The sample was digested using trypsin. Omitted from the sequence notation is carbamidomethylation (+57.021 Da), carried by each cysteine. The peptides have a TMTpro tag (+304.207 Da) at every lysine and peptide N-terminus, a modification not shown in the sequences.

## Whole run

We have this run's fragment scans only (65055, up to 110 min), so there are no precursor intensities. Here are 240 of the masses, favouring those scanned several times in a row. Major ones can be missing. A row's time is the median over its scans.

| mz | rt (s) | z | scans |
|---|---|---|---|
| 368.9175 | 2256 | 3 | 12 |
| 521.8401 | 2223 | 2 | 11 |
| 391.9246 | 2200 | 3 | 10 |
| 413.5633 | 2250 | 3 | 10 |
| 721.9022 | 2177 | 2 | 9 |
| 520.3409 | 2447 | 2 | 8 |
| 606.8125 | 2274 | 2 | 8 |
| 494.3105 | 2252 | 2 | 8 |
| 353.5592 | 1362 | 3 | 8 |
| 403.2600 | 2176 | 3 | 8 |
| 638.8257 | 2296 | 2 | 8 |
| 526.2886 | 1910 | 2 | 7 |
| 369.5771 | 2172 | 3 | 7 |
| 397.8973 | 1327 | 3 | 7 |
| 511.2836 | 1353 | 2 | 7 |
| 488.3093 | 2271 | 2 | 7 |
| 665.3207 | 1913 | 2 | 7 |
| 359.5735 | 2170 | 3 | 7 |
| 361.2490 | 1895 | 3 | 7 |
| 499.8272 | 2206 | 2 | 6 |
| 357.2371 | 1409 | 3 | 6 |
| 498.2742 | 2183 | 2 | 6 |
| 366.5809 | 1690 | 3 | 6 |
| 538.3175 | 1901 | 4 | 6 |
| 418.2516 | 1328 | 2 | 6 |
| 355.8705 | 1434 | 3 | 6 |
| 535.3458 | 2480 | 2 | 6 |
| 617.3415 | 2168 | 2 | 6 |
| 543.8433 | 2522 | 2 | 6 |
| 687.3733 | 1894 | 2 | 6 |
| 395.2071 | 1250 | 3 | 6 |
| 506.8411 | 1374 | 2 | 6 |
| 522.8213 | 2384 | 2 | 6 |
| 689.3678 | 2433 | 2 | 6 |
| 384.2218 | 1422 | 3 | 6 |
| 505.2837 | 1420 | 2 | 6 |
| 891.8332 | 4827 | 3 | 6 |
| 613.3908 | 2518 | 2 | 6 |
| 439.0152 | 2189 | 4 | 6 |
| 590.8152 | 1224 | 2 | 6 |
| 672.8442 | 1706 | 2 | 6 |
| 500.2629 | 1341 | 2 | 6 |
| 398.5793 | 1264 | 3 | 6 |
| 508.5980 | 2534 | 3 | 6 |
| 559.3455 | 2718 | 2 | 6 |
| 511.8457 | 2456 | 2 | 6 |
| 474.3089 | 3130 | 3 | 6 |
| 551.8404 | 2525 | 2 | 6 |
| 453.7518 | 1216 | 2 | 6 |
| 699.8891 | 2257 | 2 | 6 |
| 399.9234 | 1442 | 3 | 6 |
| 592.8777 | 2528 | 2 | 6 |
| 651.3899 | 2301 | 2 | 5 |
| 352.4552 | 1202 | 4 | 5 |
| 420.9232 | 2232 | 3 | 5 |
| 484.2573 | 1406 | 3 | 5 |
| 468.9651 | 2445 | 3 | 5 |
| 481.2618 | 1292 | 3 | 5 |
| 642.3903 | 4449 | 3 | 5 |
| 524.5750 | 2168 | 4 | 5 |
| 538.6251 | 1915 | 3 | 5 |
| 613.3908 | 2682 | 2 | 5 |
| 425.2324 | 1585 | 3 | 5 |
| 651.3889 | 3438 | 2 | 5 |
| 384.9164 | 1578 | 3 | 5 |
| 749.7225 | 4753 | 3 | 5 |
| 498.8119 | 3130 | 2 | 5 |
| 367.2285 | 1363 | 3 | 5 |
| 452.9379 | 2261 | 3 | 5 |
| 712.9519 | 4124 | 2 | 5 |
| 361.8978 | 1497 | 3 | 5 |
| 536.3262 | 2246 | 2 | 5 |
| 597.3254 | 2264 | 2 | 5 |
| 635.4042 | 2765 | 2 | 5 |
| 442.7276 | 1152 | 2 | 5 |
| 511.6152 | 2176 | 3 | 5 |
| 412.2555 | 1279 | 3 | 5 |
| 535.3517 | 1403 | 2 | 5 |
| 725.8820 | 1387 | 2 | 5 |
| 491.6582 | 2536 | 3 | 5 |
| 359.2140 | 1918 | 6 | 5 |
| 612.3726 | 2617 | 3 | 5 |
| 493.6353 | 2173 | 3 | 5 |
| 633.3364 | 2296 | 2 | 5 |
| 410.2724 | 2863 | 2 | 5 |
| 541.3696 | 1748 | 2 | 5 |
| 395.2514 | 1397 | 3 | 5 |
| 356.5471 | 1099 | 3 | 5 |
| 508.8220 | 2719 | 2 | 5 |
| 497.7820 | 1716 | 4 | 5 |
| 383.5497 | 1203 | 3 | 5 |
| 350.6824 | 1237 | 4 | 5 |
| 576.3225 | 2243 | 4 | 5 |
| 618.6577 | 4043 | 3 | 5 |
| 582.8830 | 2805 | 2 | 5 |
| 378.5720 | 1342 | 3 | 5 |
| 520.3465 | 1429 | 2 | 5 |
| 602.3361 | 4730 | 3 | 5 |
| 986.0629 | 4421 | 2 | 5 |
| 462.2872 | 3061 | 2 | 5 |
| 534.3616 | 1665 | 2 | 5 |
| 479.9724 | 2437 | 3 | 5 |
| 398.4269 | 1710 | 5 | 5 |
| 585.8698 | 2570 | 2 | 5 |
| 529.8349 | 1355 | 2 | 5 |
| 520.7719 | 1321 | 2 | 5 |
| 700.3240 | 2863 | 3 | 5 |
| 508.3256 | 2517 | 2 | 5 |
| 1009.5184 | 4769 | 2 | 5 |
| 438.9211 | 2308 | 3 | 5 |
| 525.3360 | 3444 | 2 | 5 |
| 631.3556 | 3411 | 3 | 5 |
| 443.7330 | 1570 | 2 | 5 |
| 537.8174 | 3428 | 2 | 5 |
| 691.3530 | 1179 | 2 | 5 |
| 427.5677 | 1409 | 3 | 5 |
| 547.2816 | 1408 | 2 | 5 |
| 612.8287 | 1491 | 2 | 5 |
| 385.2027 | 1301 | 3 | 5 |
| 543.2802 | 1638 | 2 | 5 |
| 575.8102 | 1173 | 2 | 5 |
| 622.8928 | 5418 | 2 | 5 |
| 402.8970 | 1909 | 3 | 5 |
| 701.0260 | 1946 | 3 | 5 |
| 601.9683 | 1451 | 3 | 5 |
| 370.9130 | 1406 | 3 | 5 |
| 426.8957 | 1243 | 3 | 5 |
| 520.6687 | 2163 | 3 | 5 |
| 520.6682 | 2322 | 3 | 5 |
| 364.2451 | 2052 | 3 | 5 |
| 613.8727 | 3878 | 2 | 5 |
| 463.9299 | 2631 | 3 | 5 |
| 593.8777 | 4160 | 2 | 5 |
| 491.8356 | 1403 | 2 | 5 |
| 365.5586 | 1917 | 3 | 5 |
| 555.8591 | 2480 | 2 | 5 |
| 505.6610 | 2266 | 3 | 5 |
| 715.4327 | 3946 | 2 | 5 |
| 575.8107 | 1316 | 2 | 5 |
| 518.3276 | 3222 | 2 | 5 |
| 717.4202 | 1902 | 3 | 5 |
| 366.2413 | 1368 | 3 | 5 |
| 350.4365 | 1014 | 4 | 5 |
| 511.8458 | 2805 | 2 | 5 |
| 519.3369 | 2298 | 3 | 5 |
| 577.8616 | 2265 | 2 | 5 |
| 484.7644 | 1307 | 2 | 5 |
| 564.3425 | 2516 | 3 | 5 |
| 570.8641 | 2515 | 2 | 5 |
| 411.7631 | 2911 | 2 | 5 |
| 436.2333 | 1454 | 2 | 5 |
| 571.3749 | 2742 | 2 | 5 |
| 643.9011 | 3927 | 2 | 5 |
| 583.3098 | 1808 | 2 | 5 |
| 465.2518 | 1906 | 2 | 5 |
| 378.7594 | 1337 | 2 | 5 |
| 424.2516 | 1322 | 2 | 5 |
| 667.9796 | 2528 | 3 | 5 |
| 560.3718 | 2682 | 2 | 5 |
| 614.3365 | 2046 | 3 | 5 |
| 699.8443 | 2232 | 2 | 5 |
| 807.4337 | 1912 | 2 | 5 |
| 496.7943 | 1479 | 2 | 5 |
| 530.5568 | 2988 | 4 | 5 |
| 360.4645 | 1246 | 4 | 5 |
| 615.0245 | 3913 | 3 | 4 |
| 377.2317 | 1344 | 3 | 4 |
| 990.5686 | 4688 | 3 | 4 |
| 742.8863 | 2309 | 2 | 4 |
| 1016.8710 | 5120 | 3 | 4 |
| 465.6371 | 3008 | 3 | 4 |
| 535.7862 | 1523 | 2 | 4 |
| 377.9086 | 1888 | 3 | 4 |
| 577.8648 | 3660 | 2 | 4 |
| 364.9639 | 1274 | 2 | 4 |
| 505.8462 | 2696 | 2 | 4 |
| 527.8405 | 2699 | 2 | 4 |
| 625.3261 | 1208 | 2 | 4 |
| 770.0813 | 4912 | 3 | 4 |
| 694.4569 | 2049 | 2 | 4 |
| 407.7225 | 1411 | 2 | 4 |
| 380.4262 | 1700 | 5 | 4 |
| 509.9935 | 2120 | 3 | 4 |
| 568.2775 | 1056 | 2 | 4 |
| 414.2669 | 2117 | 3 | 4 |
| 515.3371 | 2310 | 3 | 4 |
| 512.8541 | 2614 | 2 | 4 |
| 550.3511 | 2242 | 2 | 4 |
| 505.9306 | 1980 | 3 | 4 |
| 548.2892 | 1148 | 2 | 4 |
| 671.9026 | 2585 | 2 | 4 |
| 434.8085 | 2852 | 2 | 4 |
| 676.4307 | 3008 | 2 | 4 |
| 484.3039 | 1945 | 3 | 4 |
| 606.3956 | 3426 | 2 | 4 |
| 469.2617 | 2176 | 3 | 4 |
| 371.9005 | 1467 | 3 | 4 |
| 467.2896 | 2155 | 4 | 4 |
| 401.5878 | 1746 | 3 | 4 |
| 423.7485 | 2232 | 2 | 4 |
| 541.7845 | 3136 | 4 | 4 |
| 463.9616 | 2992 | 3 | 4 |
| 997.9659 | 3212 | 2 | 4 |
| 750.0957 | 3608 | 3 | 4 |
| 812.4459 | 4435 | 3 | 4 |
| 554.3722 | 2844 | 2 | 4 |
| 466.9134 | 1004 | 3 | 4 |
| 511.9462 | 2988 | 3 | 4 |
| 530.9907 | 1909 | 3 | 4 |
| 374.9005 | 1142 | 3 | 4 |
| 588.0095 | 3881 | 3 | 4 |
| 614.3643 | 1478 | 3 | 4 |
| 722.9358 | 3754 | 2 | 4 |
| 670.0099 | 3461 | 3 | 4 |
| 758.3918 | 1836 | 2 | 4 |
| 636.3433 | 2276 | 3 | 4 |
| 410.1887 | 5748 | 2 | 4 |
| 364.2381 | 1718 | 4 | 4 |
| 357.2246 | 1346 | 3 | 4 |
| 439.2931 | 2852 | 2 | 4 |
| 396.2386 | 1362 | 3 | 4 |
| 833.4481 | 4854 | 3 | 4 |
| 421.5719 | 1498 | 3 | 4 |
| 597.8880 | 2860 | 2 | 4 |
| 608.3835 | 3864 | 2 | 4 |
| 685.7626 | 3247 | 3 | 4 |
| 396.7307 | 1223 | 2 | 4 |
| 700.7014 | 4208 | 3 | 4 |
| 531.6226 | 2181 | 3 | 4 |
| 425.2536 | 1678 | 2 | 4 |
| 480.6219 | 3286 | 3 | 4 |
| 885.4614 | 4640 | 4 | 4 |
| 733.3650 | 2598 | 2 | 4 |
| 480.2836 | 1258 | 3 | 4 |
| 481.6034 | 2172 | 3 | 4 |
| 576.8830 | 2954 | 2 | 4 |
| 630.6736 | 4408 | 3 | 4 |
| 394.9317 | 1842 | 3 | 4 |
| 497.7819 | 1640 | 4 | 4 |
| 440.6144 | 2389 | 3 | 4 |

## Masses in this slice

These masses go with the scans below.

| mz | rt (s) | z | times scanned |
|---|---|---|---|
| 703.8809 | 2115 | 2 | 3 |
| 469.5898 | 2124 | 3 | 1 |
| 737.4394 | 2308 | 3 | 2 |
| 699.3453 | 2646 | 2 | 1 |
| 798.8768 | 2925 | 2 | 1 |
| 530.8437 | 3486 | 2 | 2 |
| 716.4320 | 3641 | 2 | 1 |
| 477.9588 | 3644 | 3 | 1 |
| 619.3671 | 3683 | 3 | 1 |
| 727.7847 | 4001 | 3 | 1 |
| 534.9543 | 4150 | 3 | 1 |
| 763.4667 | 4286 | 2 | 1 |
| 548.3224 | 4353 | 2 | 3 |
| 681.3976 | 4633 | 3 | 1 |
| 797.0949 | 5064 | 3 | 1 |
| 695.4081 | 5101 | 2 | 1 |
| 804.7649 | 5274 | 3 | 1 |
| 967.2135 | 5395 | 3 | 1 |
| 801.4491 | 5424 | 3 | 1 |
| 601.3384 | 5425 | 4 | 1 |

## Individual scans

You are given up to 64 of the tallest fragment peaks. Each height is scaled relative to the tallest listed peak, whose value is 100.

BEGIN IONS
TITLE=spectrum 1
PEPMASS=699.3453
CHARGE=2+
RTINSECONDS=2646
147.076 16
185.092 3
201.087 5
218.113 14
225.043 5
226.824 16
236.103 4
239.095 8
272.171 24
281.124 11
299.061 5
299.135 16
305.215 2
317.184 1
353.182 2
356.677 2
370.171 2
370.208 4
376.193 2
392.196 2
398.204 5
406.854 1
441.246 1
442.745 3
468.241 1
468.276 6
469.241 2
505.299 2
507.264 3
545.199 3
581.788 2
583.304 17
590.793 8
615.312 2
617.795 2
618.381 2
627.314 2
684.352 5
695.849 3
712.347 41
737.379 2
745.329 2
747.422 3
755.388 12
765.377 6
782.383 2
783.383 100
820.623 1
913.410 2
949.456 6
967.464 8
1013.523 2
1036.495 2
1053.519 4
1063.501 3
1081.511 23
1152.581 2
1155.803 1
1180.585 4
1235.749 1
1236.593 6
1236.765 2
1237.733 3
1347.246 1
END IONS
Top hit: YDEAPSNVAQ (99%)
Labelled peaks:
147.076  y1
185.092  internal PS
201.087  y2-NH3
218.113  y2
281.124  internal PSN-H2O
299.135  internal PSN
305.215  whole tag
317.184  y3
370.171  internal APSN
398.204  internal PSNV
468.276  b1
469.241  internal PSNVA
583.304  b2
615.312  y6
684.352  a3
712.347  b3
755.388  a4
765.377  b4-H2O
783.383  b4
949.456  b6-H2O
967.464  b6
1053.519  a7
1063.501  b7-H2O
1081.511  b7
1152.581  a8
1180.585  b8

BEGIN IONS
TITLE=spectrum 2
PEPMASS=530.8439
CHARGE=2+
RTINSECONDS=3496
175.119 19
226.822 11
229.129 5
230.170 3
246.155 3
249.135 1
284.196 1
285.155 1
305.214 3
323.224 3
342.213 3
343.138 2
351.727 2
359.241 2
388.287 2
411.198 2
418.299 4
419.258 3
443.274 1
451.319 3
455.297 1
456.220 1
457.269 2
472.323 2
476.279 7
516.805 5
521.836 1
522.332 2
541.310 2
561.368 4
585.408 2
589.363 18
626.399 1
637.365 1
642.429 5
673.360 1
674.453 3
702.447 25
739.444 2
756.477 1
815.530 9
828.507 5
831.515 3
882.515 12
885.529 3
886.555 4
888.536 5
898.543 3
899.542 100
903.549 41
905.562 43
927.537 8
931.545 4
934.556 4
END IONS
Top hit: NGLLLAR (99%)
Labelled peaks:
175.119  y1
229.129  y2-NH3
246.155  y2
284.196  internal GLL
305.214  whole tag
342.213  y3-NH3
359.241  y3
419.258  b1
455.297  y4-NH3
472.323  y4
476.279  b2
521.836  prec-H2O^2
522.332  prec-NH3^2
561.368  a3
585.408  y5
589.363  b3
642.429  y6
674.453  a4
702.447  b4
815.530  b5

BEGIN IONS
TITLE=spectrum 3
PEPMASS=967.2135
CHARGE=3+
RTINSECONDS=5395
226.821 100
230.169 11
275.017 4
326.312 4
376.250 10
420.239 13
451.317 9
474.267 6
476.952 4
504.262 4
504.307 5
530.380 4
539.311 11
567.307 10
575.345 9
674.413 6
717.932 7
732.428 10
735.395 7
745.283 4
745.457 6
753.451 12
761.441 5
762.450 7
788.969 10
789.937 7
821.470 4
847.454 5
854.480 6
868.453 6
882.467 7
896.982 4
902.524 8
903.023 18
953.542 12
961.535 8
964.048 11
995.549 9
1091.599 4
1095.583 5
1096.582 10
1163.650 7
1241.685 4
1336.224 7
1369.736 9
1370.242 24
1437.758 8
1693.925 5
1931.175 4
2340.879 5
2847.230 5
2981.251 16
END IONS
Top hit: AQAVSPDGKLIDDFLFVTTPR isolated at M+1 (90%)
Labelled peaks:
376.250  b1
474.267  y4
504.307  b2
575.345  b3
674.413  b4
761.441  b5
762.450  b5+i
902.524  b12^2
903.023  b12^2+i
1095.583  y9
1096.582  y9+i
1163.650  b16^2

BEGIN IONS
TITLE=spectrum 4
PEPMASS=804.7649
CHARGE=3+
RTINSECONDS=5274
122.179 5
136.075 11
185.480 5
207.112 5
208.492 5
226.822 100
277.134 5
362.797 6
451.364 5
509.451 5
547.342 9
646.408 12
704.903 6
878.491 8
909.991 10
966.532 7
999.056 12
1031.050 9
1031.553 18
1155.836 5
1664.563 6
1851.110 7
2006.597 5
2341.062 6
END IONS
Top hit: IEVPEVLRPYM(ox)NGLEYIG (90%)
Labelled peaks:
136.075  imm Y
547.342  b2
646.408  b3
909.991  b13^2
966.532  b14^2
1031.050  b15^2
1031.553  b15^2+i

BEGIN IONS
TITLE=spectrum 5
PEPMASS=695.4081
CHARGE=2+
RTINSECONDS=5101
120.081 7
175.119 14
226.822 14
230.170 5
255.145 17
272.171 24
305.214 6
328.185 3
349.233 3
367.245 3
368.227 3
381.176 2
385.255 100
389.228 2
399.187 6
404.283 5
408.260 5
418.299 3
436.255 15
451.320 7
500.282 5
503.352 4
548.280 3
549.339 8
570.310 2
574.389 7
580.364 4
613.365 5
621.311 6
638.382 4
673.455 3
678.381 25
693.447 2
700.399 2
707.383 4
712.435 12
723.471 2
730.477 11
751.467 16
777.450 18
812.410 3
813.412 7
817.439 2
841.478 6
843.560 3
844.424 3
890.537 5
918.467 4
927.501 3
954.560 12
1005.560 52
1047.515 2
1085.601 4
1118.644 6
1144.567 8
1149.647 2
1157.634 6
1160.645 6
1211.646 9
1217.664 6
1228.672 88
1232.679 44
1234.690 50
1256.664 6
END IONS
Top hit: MLEVLDIPR (99%)
Labelled peaks:
175.119  y1
255.145  y2-NH3
272.171  y2
305.214  whole tag
328.185  internal VLD
367.245  y3-H2O
368.227  y3-NH3
385.255  y3
408.260  a1
436.255  b1
500.282  y4
549.339  b2
613.365  y5
678.381  b3
712.435  y6
777.450  b4
841.478  y7
890.537  b5
954.560  y8
1005.560  b6
1118.644  b7
Further peaks fit a co-eluting peptide: IYGIPVSDVAALEK [z=3] - y1 451.320, y2 580.364, b3 638.382, y3 693.447, b4 751.467, b8 1149.647

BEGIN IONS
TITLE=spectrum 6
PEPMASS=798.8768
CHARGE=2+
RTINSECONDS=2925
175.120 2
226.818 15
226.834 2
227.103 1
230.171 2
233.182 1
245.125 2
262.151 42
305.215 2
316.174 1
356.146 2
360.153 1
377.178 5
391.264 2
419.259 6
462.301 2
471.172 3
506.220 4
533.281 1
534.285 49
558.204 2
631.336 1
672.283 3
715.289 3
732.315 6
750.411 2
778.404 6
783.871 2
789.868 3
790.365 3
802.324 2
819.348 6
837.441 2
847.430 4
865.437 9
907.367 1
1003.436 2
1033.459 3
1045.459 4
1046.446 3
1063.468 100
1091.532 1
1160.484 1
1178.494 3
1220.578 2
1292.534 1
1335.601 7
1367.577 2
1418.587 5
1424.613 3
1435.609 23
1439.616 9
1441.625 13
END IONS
Top hit: NDPFSPEEDSR (99%)
Labelled peaks:
175.120  y1
227.103  internal PE
245.125  y2-NH3
262.151  y2
305.215  whole tag
356.146  internal PEE
360.153  y3-NH3
377.178  y3
391.264  a1
419.259  b1
471.172  internal PEED
506.220  y4
534.285  b2
558.204  internal PEEDS
631.336  b3
715.289  y6-NH3
732.315  y6
750.411  a4
778.404  b4
789.868  prec-H2O^2
790.365  prec-NH3^2
802.324  y7-NH3
819.348  y7
837.441  a5
847.430  b5-H2O
865.437  b5
1045.459  y9-H2O
1046.446  y9-NH3
1063.468  y9
1091.532  b7
1160.484  y10-H2O
1178.494  y10
1220.578  b8
1335.601  b9

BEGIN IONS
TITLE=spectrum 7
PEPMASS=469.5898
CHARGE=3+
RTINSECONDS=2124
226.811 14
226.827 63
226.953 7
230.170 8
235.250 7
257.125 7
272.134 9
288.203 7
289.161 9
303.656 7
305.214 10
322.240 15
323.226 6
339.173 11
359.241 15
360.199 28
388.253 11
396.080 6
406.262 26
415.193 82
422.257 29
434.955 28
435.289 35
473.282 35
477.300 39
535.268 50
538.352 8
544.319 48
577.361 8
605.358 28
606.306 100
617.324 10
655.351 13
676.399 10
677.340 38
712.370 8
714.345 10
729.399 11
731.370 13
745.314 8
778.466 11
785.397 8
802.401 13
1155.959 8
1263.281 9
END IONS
Top hit: TAQANEEALR (99%)
Labelled peaks:
288.203  y2
305.214  whole tag
359.241  y3
406.262  b1
477.300  b2
577.361  a3
605.358  b3
617.324  y5
676.399  b4
714.345  y6-NH3
731.370  y6
802.401  y7

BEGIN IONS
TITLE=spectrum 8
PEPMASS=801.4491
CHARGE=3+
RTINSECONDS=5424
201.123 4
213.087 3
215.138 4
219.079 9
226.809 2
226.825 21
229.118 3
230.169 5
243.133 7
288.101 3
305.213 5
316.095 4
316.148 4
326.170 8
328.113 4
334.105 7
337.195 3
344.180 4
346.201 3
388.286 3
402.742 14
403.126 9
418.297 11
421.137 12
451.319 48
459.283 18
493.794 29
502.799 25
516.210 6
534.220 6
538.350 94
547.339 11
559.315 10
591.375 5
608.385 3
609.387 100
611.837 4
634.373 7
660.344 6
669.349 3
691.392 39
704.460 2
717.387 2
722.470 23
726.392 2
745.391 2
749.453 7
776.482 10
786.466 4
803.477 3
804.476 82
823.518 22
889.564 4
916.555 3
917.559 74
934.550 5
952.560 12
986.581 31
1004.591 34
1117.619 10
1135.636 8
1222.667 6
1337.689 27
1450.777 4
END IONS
Top hit: LESGLLSMSDLETLASK (99%)
Labelled peaks:
201.123  internal LS
215.138  internal TL
219.079  internal SM
229.118  internal DL
243.133  internal LE
305.213  whole tag
316.095  internal MSD-H2O
316.148  internal SDL
326.170  internal LET-H2O
334.105  internal MSD
344.180  internal LET
418.297  b1
421.137  internal SMSD
451.319  y1
538.350  y2
547.339  b2
591.375  y3-H2O
609.387  y3
634.373  b3
691.392  b4
704.460  y4-H2O
722.470  y4
776.482  a5
786.466  b5-H2O
804.476  b5
823.518  y5
889.564  a6
917.559  b6
934.550  y6-H2O
952.560  y6
986.581  b7-H2O
1004.591  b7
1117.619  b8-H2O
1135.636  b8
1222.667  b9
1337.689  b10
1450.777  b11

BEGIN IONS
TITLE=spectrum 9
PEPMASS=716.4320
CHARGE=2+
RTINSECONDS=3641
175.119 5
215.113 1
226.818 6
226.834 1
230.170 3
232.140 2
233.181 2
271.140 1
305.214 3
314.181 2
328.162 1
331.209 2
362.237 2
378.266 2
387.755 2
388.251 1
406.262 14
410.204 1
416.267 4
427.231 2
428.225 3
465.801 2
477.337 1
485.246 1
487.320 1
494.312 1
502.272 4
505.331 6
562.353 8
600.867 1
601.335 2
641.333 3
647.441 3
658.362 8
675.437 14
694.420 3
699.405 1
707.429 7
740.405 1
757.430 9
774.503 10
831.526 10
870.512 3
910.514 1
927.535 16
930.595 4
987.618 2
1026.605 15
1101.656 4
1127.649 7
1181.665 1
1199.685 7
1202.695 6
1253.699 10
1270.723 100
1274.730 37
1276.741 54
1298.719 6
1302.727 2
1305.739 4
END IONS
Top hit: TVGIVGVGNVGR (99%)
Labelled peaks:
175.119  y1
215.113  y2-NH3
232.140  y2
271.140  internal VGN
305.214  whole tag
314.181  y3-NH3
328.162  internal GVGN
331.209  y3
378.266  a1
406.262  b1
428.225  y4-NH3
477.337  a2
485.246  y5-NH3
487.320  b2-H2O
502.272  y5
505.331  b2
562.353  b3
601.335  y6
641.333  y7-NH3
647.441  a4
658.362  y7
675.437  b4
707.429  prec-H2O^2
740.405  y8-NH3
757.430  y8
774.503  b5
831.526  b6
870.512  y9
910.514  y10-NH3
927.535  y10
930.595  b7
987.618  b8
1026.605  y11
1101.656  b9

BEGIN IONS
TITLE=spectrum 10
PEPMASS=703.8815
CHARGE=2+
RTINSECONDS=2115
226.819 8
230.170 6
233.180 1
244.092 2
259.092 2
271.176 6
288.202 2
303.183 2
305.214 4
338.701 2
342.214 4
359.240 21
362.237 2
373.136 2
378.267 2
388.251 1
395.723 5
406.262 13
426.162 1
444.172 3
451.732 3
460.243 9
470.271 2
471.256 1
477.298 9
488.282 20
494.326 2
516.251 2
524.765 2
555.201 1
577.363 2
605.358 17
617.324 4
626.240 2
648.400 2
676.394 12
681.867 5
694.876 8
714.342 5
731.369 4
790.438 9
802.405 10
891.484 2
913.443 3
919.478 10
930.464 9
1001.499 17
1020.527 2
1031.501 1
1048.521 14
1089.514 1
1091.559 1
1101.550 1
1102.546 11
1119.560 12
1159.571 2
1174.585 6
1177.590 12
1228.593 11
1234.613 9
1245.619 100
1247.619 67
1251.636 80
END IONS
Same neutral mass as scan 7, at another charge and at about the same time. The peaks in common include that scan's b2, b3, b4, y2, y3, y5, y6 and y7.
Top hit: TAQANEEALR (99%)
Labelled peaks:
271.176  y2-NH3
288.202  y2
305.214  whole tag
342.214  y3-NH3
359.240  y3
373.136  internal NEE
378.267  a1
406.262  b1
444.172  internal ANEE
470.271  y4-H2O
471.256  y4-NH3
477.298  b2
488.282  y4
577.363  a3
605.358  b3
617.324  y5
648.400  a4
676.394  b4
694.876  prec-H2O^2
714.342  y6-NH3
731.369  y6
790.438  b5
802.405  y7
891.484  a6
913.443  y8-NH3
919.478  b6
930.464  y8
1001.499  y9
1020.527  a7
1031.501  b7-NH3
1048.521  b7
1091.559  a8
1101.550  b8-H2O
1119.560  b8

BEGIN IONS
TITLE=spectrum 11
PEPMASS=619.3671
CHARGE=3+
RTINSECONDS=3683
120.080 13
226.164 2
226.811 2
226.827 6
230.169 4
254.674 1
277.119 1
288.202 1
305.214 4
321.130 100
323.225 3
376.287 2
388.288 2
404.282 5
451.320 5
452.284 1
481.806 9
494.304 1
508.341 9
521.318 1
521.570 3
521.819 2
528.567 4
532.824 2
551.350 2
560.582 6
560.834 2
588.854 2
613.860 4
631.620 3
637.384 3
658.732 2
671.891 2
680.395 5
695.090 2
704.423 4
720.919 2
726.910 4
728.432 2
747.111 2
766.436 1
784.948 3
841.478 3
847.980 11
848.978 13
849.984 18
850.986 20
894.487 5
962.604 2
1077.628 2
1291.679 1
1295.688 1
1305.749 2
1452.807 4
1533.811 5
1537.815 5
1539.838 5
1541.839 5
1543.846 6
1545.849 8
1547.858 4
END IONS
Top hit: VFEVDKNQIR (99%)
Labelled peaks:
120.080  imm F
288.202  y2
305.214  whole tag
376.287  a1
404.282  b1
481.806  y5^2
551.350  b2
588.854  y7^2
680.395  b3
720.919  b7^2
726.910  y9^2
784.948  b8^2
894.487  b5
962.604  y5
1077.628  y6
1305.749  y8
1452.807  y9

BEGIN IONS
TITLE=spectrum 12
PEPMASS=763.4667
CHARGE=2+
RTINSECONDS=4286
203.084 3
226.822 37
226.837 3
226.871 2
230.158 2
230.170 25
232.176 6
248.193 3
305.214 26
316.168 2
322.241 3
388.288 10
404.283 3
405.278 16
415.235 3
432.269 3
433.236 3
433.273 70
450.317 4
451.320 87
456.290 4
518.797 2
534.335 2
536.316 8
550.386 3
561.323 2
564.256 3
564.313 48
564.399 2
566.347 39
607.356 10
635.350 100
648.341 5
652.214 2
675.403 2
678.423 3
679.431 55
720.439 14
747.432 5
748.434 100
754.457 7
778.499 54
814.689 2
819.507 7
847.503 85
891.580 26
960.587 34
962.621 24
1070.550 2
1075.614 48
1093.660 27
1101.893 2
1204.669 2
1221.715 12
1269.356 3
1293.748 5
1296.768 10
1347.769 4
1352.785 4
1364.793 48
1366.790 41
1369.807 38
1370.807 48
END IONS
Top hit: QMAIVLDK (99%)
Labelled peaks:
203.084  internal MA
305.214  whole tag
316.168  internal MAI
405.278  a1
415.235  internal MAIV
433.273  b1
451.320  y1
536.316  a2
564.313  b2
566.347  y2
607.356  a3
635.350  b3
679.431  y3
720.439  a4
748.434  b4
754.457  prec-H2O^2
778.499  y4
819.507  a5
847.503  b5
891.580  y5
960.587  b6
962.621  y6
1075.614  b7
1093.660  y7

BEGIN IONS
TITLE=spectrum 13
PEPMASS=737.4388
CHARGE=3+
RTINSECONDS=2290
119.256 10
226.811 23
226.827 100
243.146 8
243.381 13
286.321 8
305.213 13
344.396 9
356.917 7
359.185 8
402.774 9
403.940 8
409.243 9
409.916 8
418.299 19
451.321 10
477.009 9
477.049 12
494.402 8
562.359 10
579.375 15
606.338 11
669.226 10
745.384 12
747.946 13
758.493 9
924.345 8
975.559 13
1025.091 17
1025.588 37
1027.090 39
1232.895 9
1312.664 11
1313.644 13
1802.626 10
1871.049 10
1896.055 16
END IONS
Top hit: no peptide assigned

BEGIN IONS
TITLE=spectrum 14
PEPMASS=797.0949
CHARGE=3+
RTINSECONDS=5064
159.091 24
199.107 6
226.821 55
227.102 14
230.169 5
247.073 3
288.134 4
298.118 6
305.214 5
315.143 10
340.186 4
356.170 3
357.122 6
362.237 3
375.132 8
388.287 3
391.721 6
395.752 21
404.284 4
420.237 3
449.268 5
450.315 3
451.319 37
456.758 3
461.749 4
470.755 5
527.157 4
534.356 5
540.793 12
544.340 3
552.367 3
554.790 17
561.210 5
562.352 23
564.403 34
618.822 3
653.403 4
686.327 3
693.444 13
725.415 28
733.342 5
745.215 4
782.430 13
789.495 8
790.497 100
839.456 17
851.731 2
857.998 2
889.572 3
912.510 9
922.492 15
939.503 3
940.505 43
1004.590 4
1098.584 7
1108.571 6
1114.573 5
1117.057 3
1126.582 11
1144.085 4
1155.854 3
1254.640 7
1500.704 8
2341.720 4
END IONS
Top hit: GSLYGGTWQMDVPELK (99%)
Labelled peaks:
159.091  imm W
199.107  internal PE-CO
227.102  internal PE
247.073  internal MD
288.134  internal TW
305.214  whole tag
315.143  internal WQ
340.186  internal PEL
362.237  b1
375.132  internal QMD
395.752  y4^2
449.268  b2
451.319  y1
534.356  a3
544.340  b3-H2O
561.210  internal WQMD
562.352  b3
564.403  y2
693.444  y3
725.415  b4
782.430  b5
790.497  y4
839.456  b6
889.572  y5
912.510  a7
922.492  b7-H2O
940.505  b7
1004.590  y6
1098.584  a8
1108.571  b8-H2O
1126.582  b8
1254.640  b9
1500.704  b11

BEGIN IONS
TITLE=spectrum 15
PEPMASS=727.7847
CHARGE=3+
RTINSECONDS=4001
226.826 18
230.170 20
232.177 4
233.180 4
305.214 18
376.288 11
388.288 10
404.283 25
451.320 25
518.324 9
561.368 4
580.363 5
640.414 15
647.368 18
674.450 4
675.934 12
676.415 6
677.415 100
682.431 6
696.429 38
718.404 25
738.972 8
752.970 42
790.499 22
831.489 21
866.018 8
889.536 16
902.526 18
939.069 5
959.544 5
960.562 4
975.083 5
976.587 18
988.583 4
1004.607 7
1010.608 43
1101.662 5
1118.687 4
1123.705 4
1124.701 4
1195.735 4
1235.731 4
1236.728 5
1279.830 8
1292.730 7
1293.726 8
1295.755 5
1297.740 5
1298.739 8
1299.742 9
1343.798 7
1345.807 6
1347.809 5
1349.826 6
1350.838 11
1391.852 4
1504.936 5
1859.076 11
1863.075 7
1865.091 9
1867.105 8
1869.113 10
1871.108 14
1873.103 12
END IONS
Top hit: VNEALAGKLPEK (99%)
Labelled peaks:
305.214  whole tag
376.288  a1
404.283  b1
451.320  y1
518.324  b2
561.368  internal AGK
580.363  y2
640.414  y6^2
647.368  b3
674.450  internal LAGK
675.934  y7^2
677.415  y3
696.429  b8^2
718.404  b4
752.970  b9^2
790.499  y4
831.489  b5
866.018  b11^2
889.536  y11^2
902.526  b6
959.544  b7
1279.830  y6
1391.852  b8
1504.936  b9

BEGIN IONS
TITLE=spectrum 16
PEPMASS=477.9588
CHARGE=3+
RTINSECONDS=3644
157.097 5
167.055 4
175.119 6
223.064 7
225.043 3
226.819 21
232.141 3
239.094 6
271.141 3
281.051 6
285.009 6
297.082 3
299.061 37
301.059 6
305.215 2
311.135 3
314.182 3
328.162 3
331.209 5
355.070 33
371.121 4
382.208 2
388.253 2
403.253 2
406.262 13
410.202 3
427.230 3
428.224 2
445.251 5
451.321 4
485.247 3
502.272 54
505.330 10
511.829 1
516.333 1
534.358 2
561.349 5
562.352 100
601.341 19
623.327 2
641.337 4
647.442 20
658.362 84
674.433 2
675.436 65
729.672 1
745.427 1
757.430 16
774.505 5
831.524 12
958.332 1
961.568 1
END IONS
Same neutral mass as scan 9, at another charge and at about the same time. Shared peaks include scan 9's b6, y1, y2, y3, y5, y6, y7 and y8.
Top hit: TVGIVGVGNVGR (99%)
Labelled peaks:
157.097  internal VG
175.119  y1
232.141  y2
271.141  internal VGN
305.215  whole tag
314.182  y3-NH3
328.162  internal GVGN
331.209  y3
406.262  b1
428.224  y4-NH3
445.251  y4
485.247  y5-NH3
502.272  y5
505.330  b2
534.358  a3
562.352  b3
601.341  y6
641.337  y7-NH3
647.442  a4
658.362  y7
675.436  b4
757.430  y8
774.505  b5
831.524  b6

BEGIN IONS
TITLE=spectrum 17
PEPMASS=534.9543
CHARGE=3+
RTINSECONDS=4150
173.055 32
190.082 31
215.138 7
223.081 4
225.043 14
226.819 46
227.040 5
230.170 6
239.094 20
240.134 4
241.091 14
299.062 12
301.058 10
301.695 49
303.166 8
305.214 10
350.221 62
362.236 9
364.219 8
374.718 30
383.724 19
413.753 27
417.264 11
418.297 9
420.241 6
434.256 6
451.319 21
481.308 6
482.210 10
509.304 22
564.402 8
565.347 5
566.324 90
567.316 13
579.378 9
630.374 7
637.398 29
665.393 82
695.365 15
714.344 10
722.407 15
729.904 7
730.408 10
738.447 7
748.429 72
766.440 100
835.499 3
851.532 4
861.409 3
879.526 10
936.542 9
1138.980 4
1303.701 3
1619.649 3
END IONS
Top hit: DFM(ox)FYGAK (90%)
Labelled peaks:
305.214  whole tag
420.241  b1
451.319  y1
579.378  y3
714.344  b3
861.409  b4

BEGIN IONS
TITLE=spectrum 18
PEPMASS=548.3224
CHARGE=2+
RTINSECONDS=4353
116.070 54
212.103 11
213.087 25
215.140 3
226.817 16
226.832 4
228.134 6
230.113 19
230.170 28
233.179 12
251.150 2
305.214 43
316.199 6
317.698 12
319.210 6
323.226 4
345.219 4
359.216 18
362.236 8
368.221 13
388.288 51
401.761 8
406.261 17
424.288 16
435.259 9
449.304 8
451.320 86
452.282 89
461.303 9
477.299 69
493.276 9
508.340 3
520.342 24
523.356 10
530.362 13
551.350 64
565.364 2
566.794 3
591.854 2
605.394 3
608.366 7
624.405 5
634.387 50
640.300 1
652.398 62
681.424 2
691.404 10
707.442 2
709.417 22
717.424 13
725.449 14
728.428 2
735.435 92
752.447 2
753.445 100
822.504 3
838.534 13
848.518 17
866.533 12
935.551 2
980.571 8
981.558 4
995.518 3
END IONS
Top hit: FVTTINP (99%)
Labelled peaks:
116.070  y1
212.103  y2-H2O
213.087  y2-NH3
215.140  internal TI
228.134  internal IN
230.113  y2
305.214  whole tag
424.288  a1
452.282  b1
523.356  a2
551.350  b2
624.405  a3
634.387  b3-H2O
652.398  b3
725.449  a4
735.435  b4-H2O
753.445  b4
838.534  a5
848.518  b5-H2O
866.533  b5
980.571  b6

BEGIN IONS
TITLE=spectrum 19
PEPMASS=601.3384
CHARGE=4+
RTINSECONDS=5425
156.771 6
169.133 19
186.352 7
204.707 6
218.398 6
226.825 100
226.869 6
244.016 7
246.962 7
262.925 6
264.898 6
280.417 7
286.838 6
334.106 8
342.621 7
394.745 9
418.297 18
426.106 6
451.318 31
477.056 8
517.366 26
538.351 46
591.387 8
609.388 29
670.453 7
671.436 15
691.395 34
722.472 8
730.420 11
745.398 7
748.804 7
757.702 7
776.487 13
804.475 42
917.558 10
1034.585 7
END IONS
The same neutral mass as scan 8, at another charge and at about the same time. Recurring here: that scan's b1, b4, b5, b6, y1, y2, y3 and y4.
Top hit: LESGLLSMSDLETLASK (99%)
Labelled peaks:
334.106  internal MSD
418.297  b1
451.318  y1
538.351  y2
609.388  y3
691.395  b4
722.472  y4
776.487  a5
804.475  b5
917.558  b6

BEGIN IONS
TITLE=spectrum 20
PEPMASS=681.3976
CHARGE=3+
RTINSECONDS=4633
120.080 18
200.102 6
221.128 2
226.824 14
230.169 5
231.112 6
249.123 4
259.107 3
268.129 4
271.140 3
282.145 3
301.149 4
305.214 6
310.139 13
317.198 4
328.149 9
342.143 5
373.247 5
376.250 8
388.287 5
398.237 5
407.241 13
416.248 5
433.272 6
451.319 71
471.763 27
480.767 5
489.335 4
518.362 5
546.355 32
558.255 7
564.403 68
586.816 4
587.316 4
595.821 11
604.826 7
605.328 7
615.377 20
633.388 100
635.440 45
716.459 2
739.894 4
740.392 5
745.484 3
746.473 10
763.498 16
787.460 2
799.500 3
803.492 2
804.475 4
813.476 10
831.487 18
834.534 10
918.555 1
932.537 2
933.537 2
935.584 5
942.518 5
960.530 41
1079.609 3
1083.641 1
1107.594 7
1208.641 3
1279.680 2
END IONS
Top hit: AGLSPTEFTAQALK (99%)
Labelled peaks:
120.080  imm F
200.102  internal AQ
221.128  internal FT-CO
231.112  internal FT-H2O
249.123  internal FT
271.140  internal AQA
301.149  internal TAQ
305.214  whole tag
310.139  internal PTE-H2O
328.149  internal PTE
376.250  b1
433.272  b2
451.319  y1
518.362  a3
546.355  b3
564.403  y2
615.377  b4-H2O
633.388  b4
635.440  y3
745.484  y4-H2O
746.473  y4-NH3
763.498  y4
803.492  a6
813.476  b6-H2O
831.487  b6
834.534  y5
918.555  y6-NH3
932.537  a7
933.537  a7+i
935.584  y6
942.518  b7-H2O
960.530  b7
1079.609  a8
1107.594  b8
1208.641  b9
1279.680  b10

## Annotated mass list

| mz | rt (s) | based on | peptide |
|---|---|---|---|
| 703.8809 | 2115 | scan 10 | TAQANEEALR |
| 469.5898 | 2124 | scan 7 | TAQANEEALR |
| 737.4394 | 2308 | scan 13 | unknown |
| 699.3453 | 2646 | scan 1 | YDEAPSNVAQ |
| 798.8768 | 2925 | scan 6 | NDPFSPEEDSR |
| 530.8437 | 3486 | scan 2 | NGLLLAR |
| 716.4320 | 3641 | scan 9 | TVGIVGVGNVGR |
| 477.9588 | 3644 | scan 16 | TVGIVGVGNVGR |
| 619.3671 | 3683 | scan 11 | VFEVDKNQIR |
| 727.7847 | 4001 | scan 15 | VNEALAGKLPEK |
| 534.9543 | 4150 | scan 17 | DFM(ox)FYGAK |
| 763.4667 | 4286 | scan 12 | QMAIVLDK |
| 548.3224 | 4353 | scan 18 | FVTTINP |
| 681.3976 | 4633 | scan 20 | AGLSPTEFTAQALK |
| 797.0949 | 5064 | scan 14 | GSLYGGTWQMDVPELK |
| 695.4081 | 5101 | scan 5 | MLEVLDIPR |
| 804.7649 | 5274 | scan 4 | IEVPEVLRPYM(ox)NGLEYIG |
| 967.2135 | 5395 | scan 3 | AQAVSPDGKLIDDFLFVTTPR isolated at M+1 |
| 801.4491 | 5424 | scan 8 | LESGLLSMSDLETLASK |
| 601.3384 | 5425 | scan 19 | LESGLLSMSDLETLASK |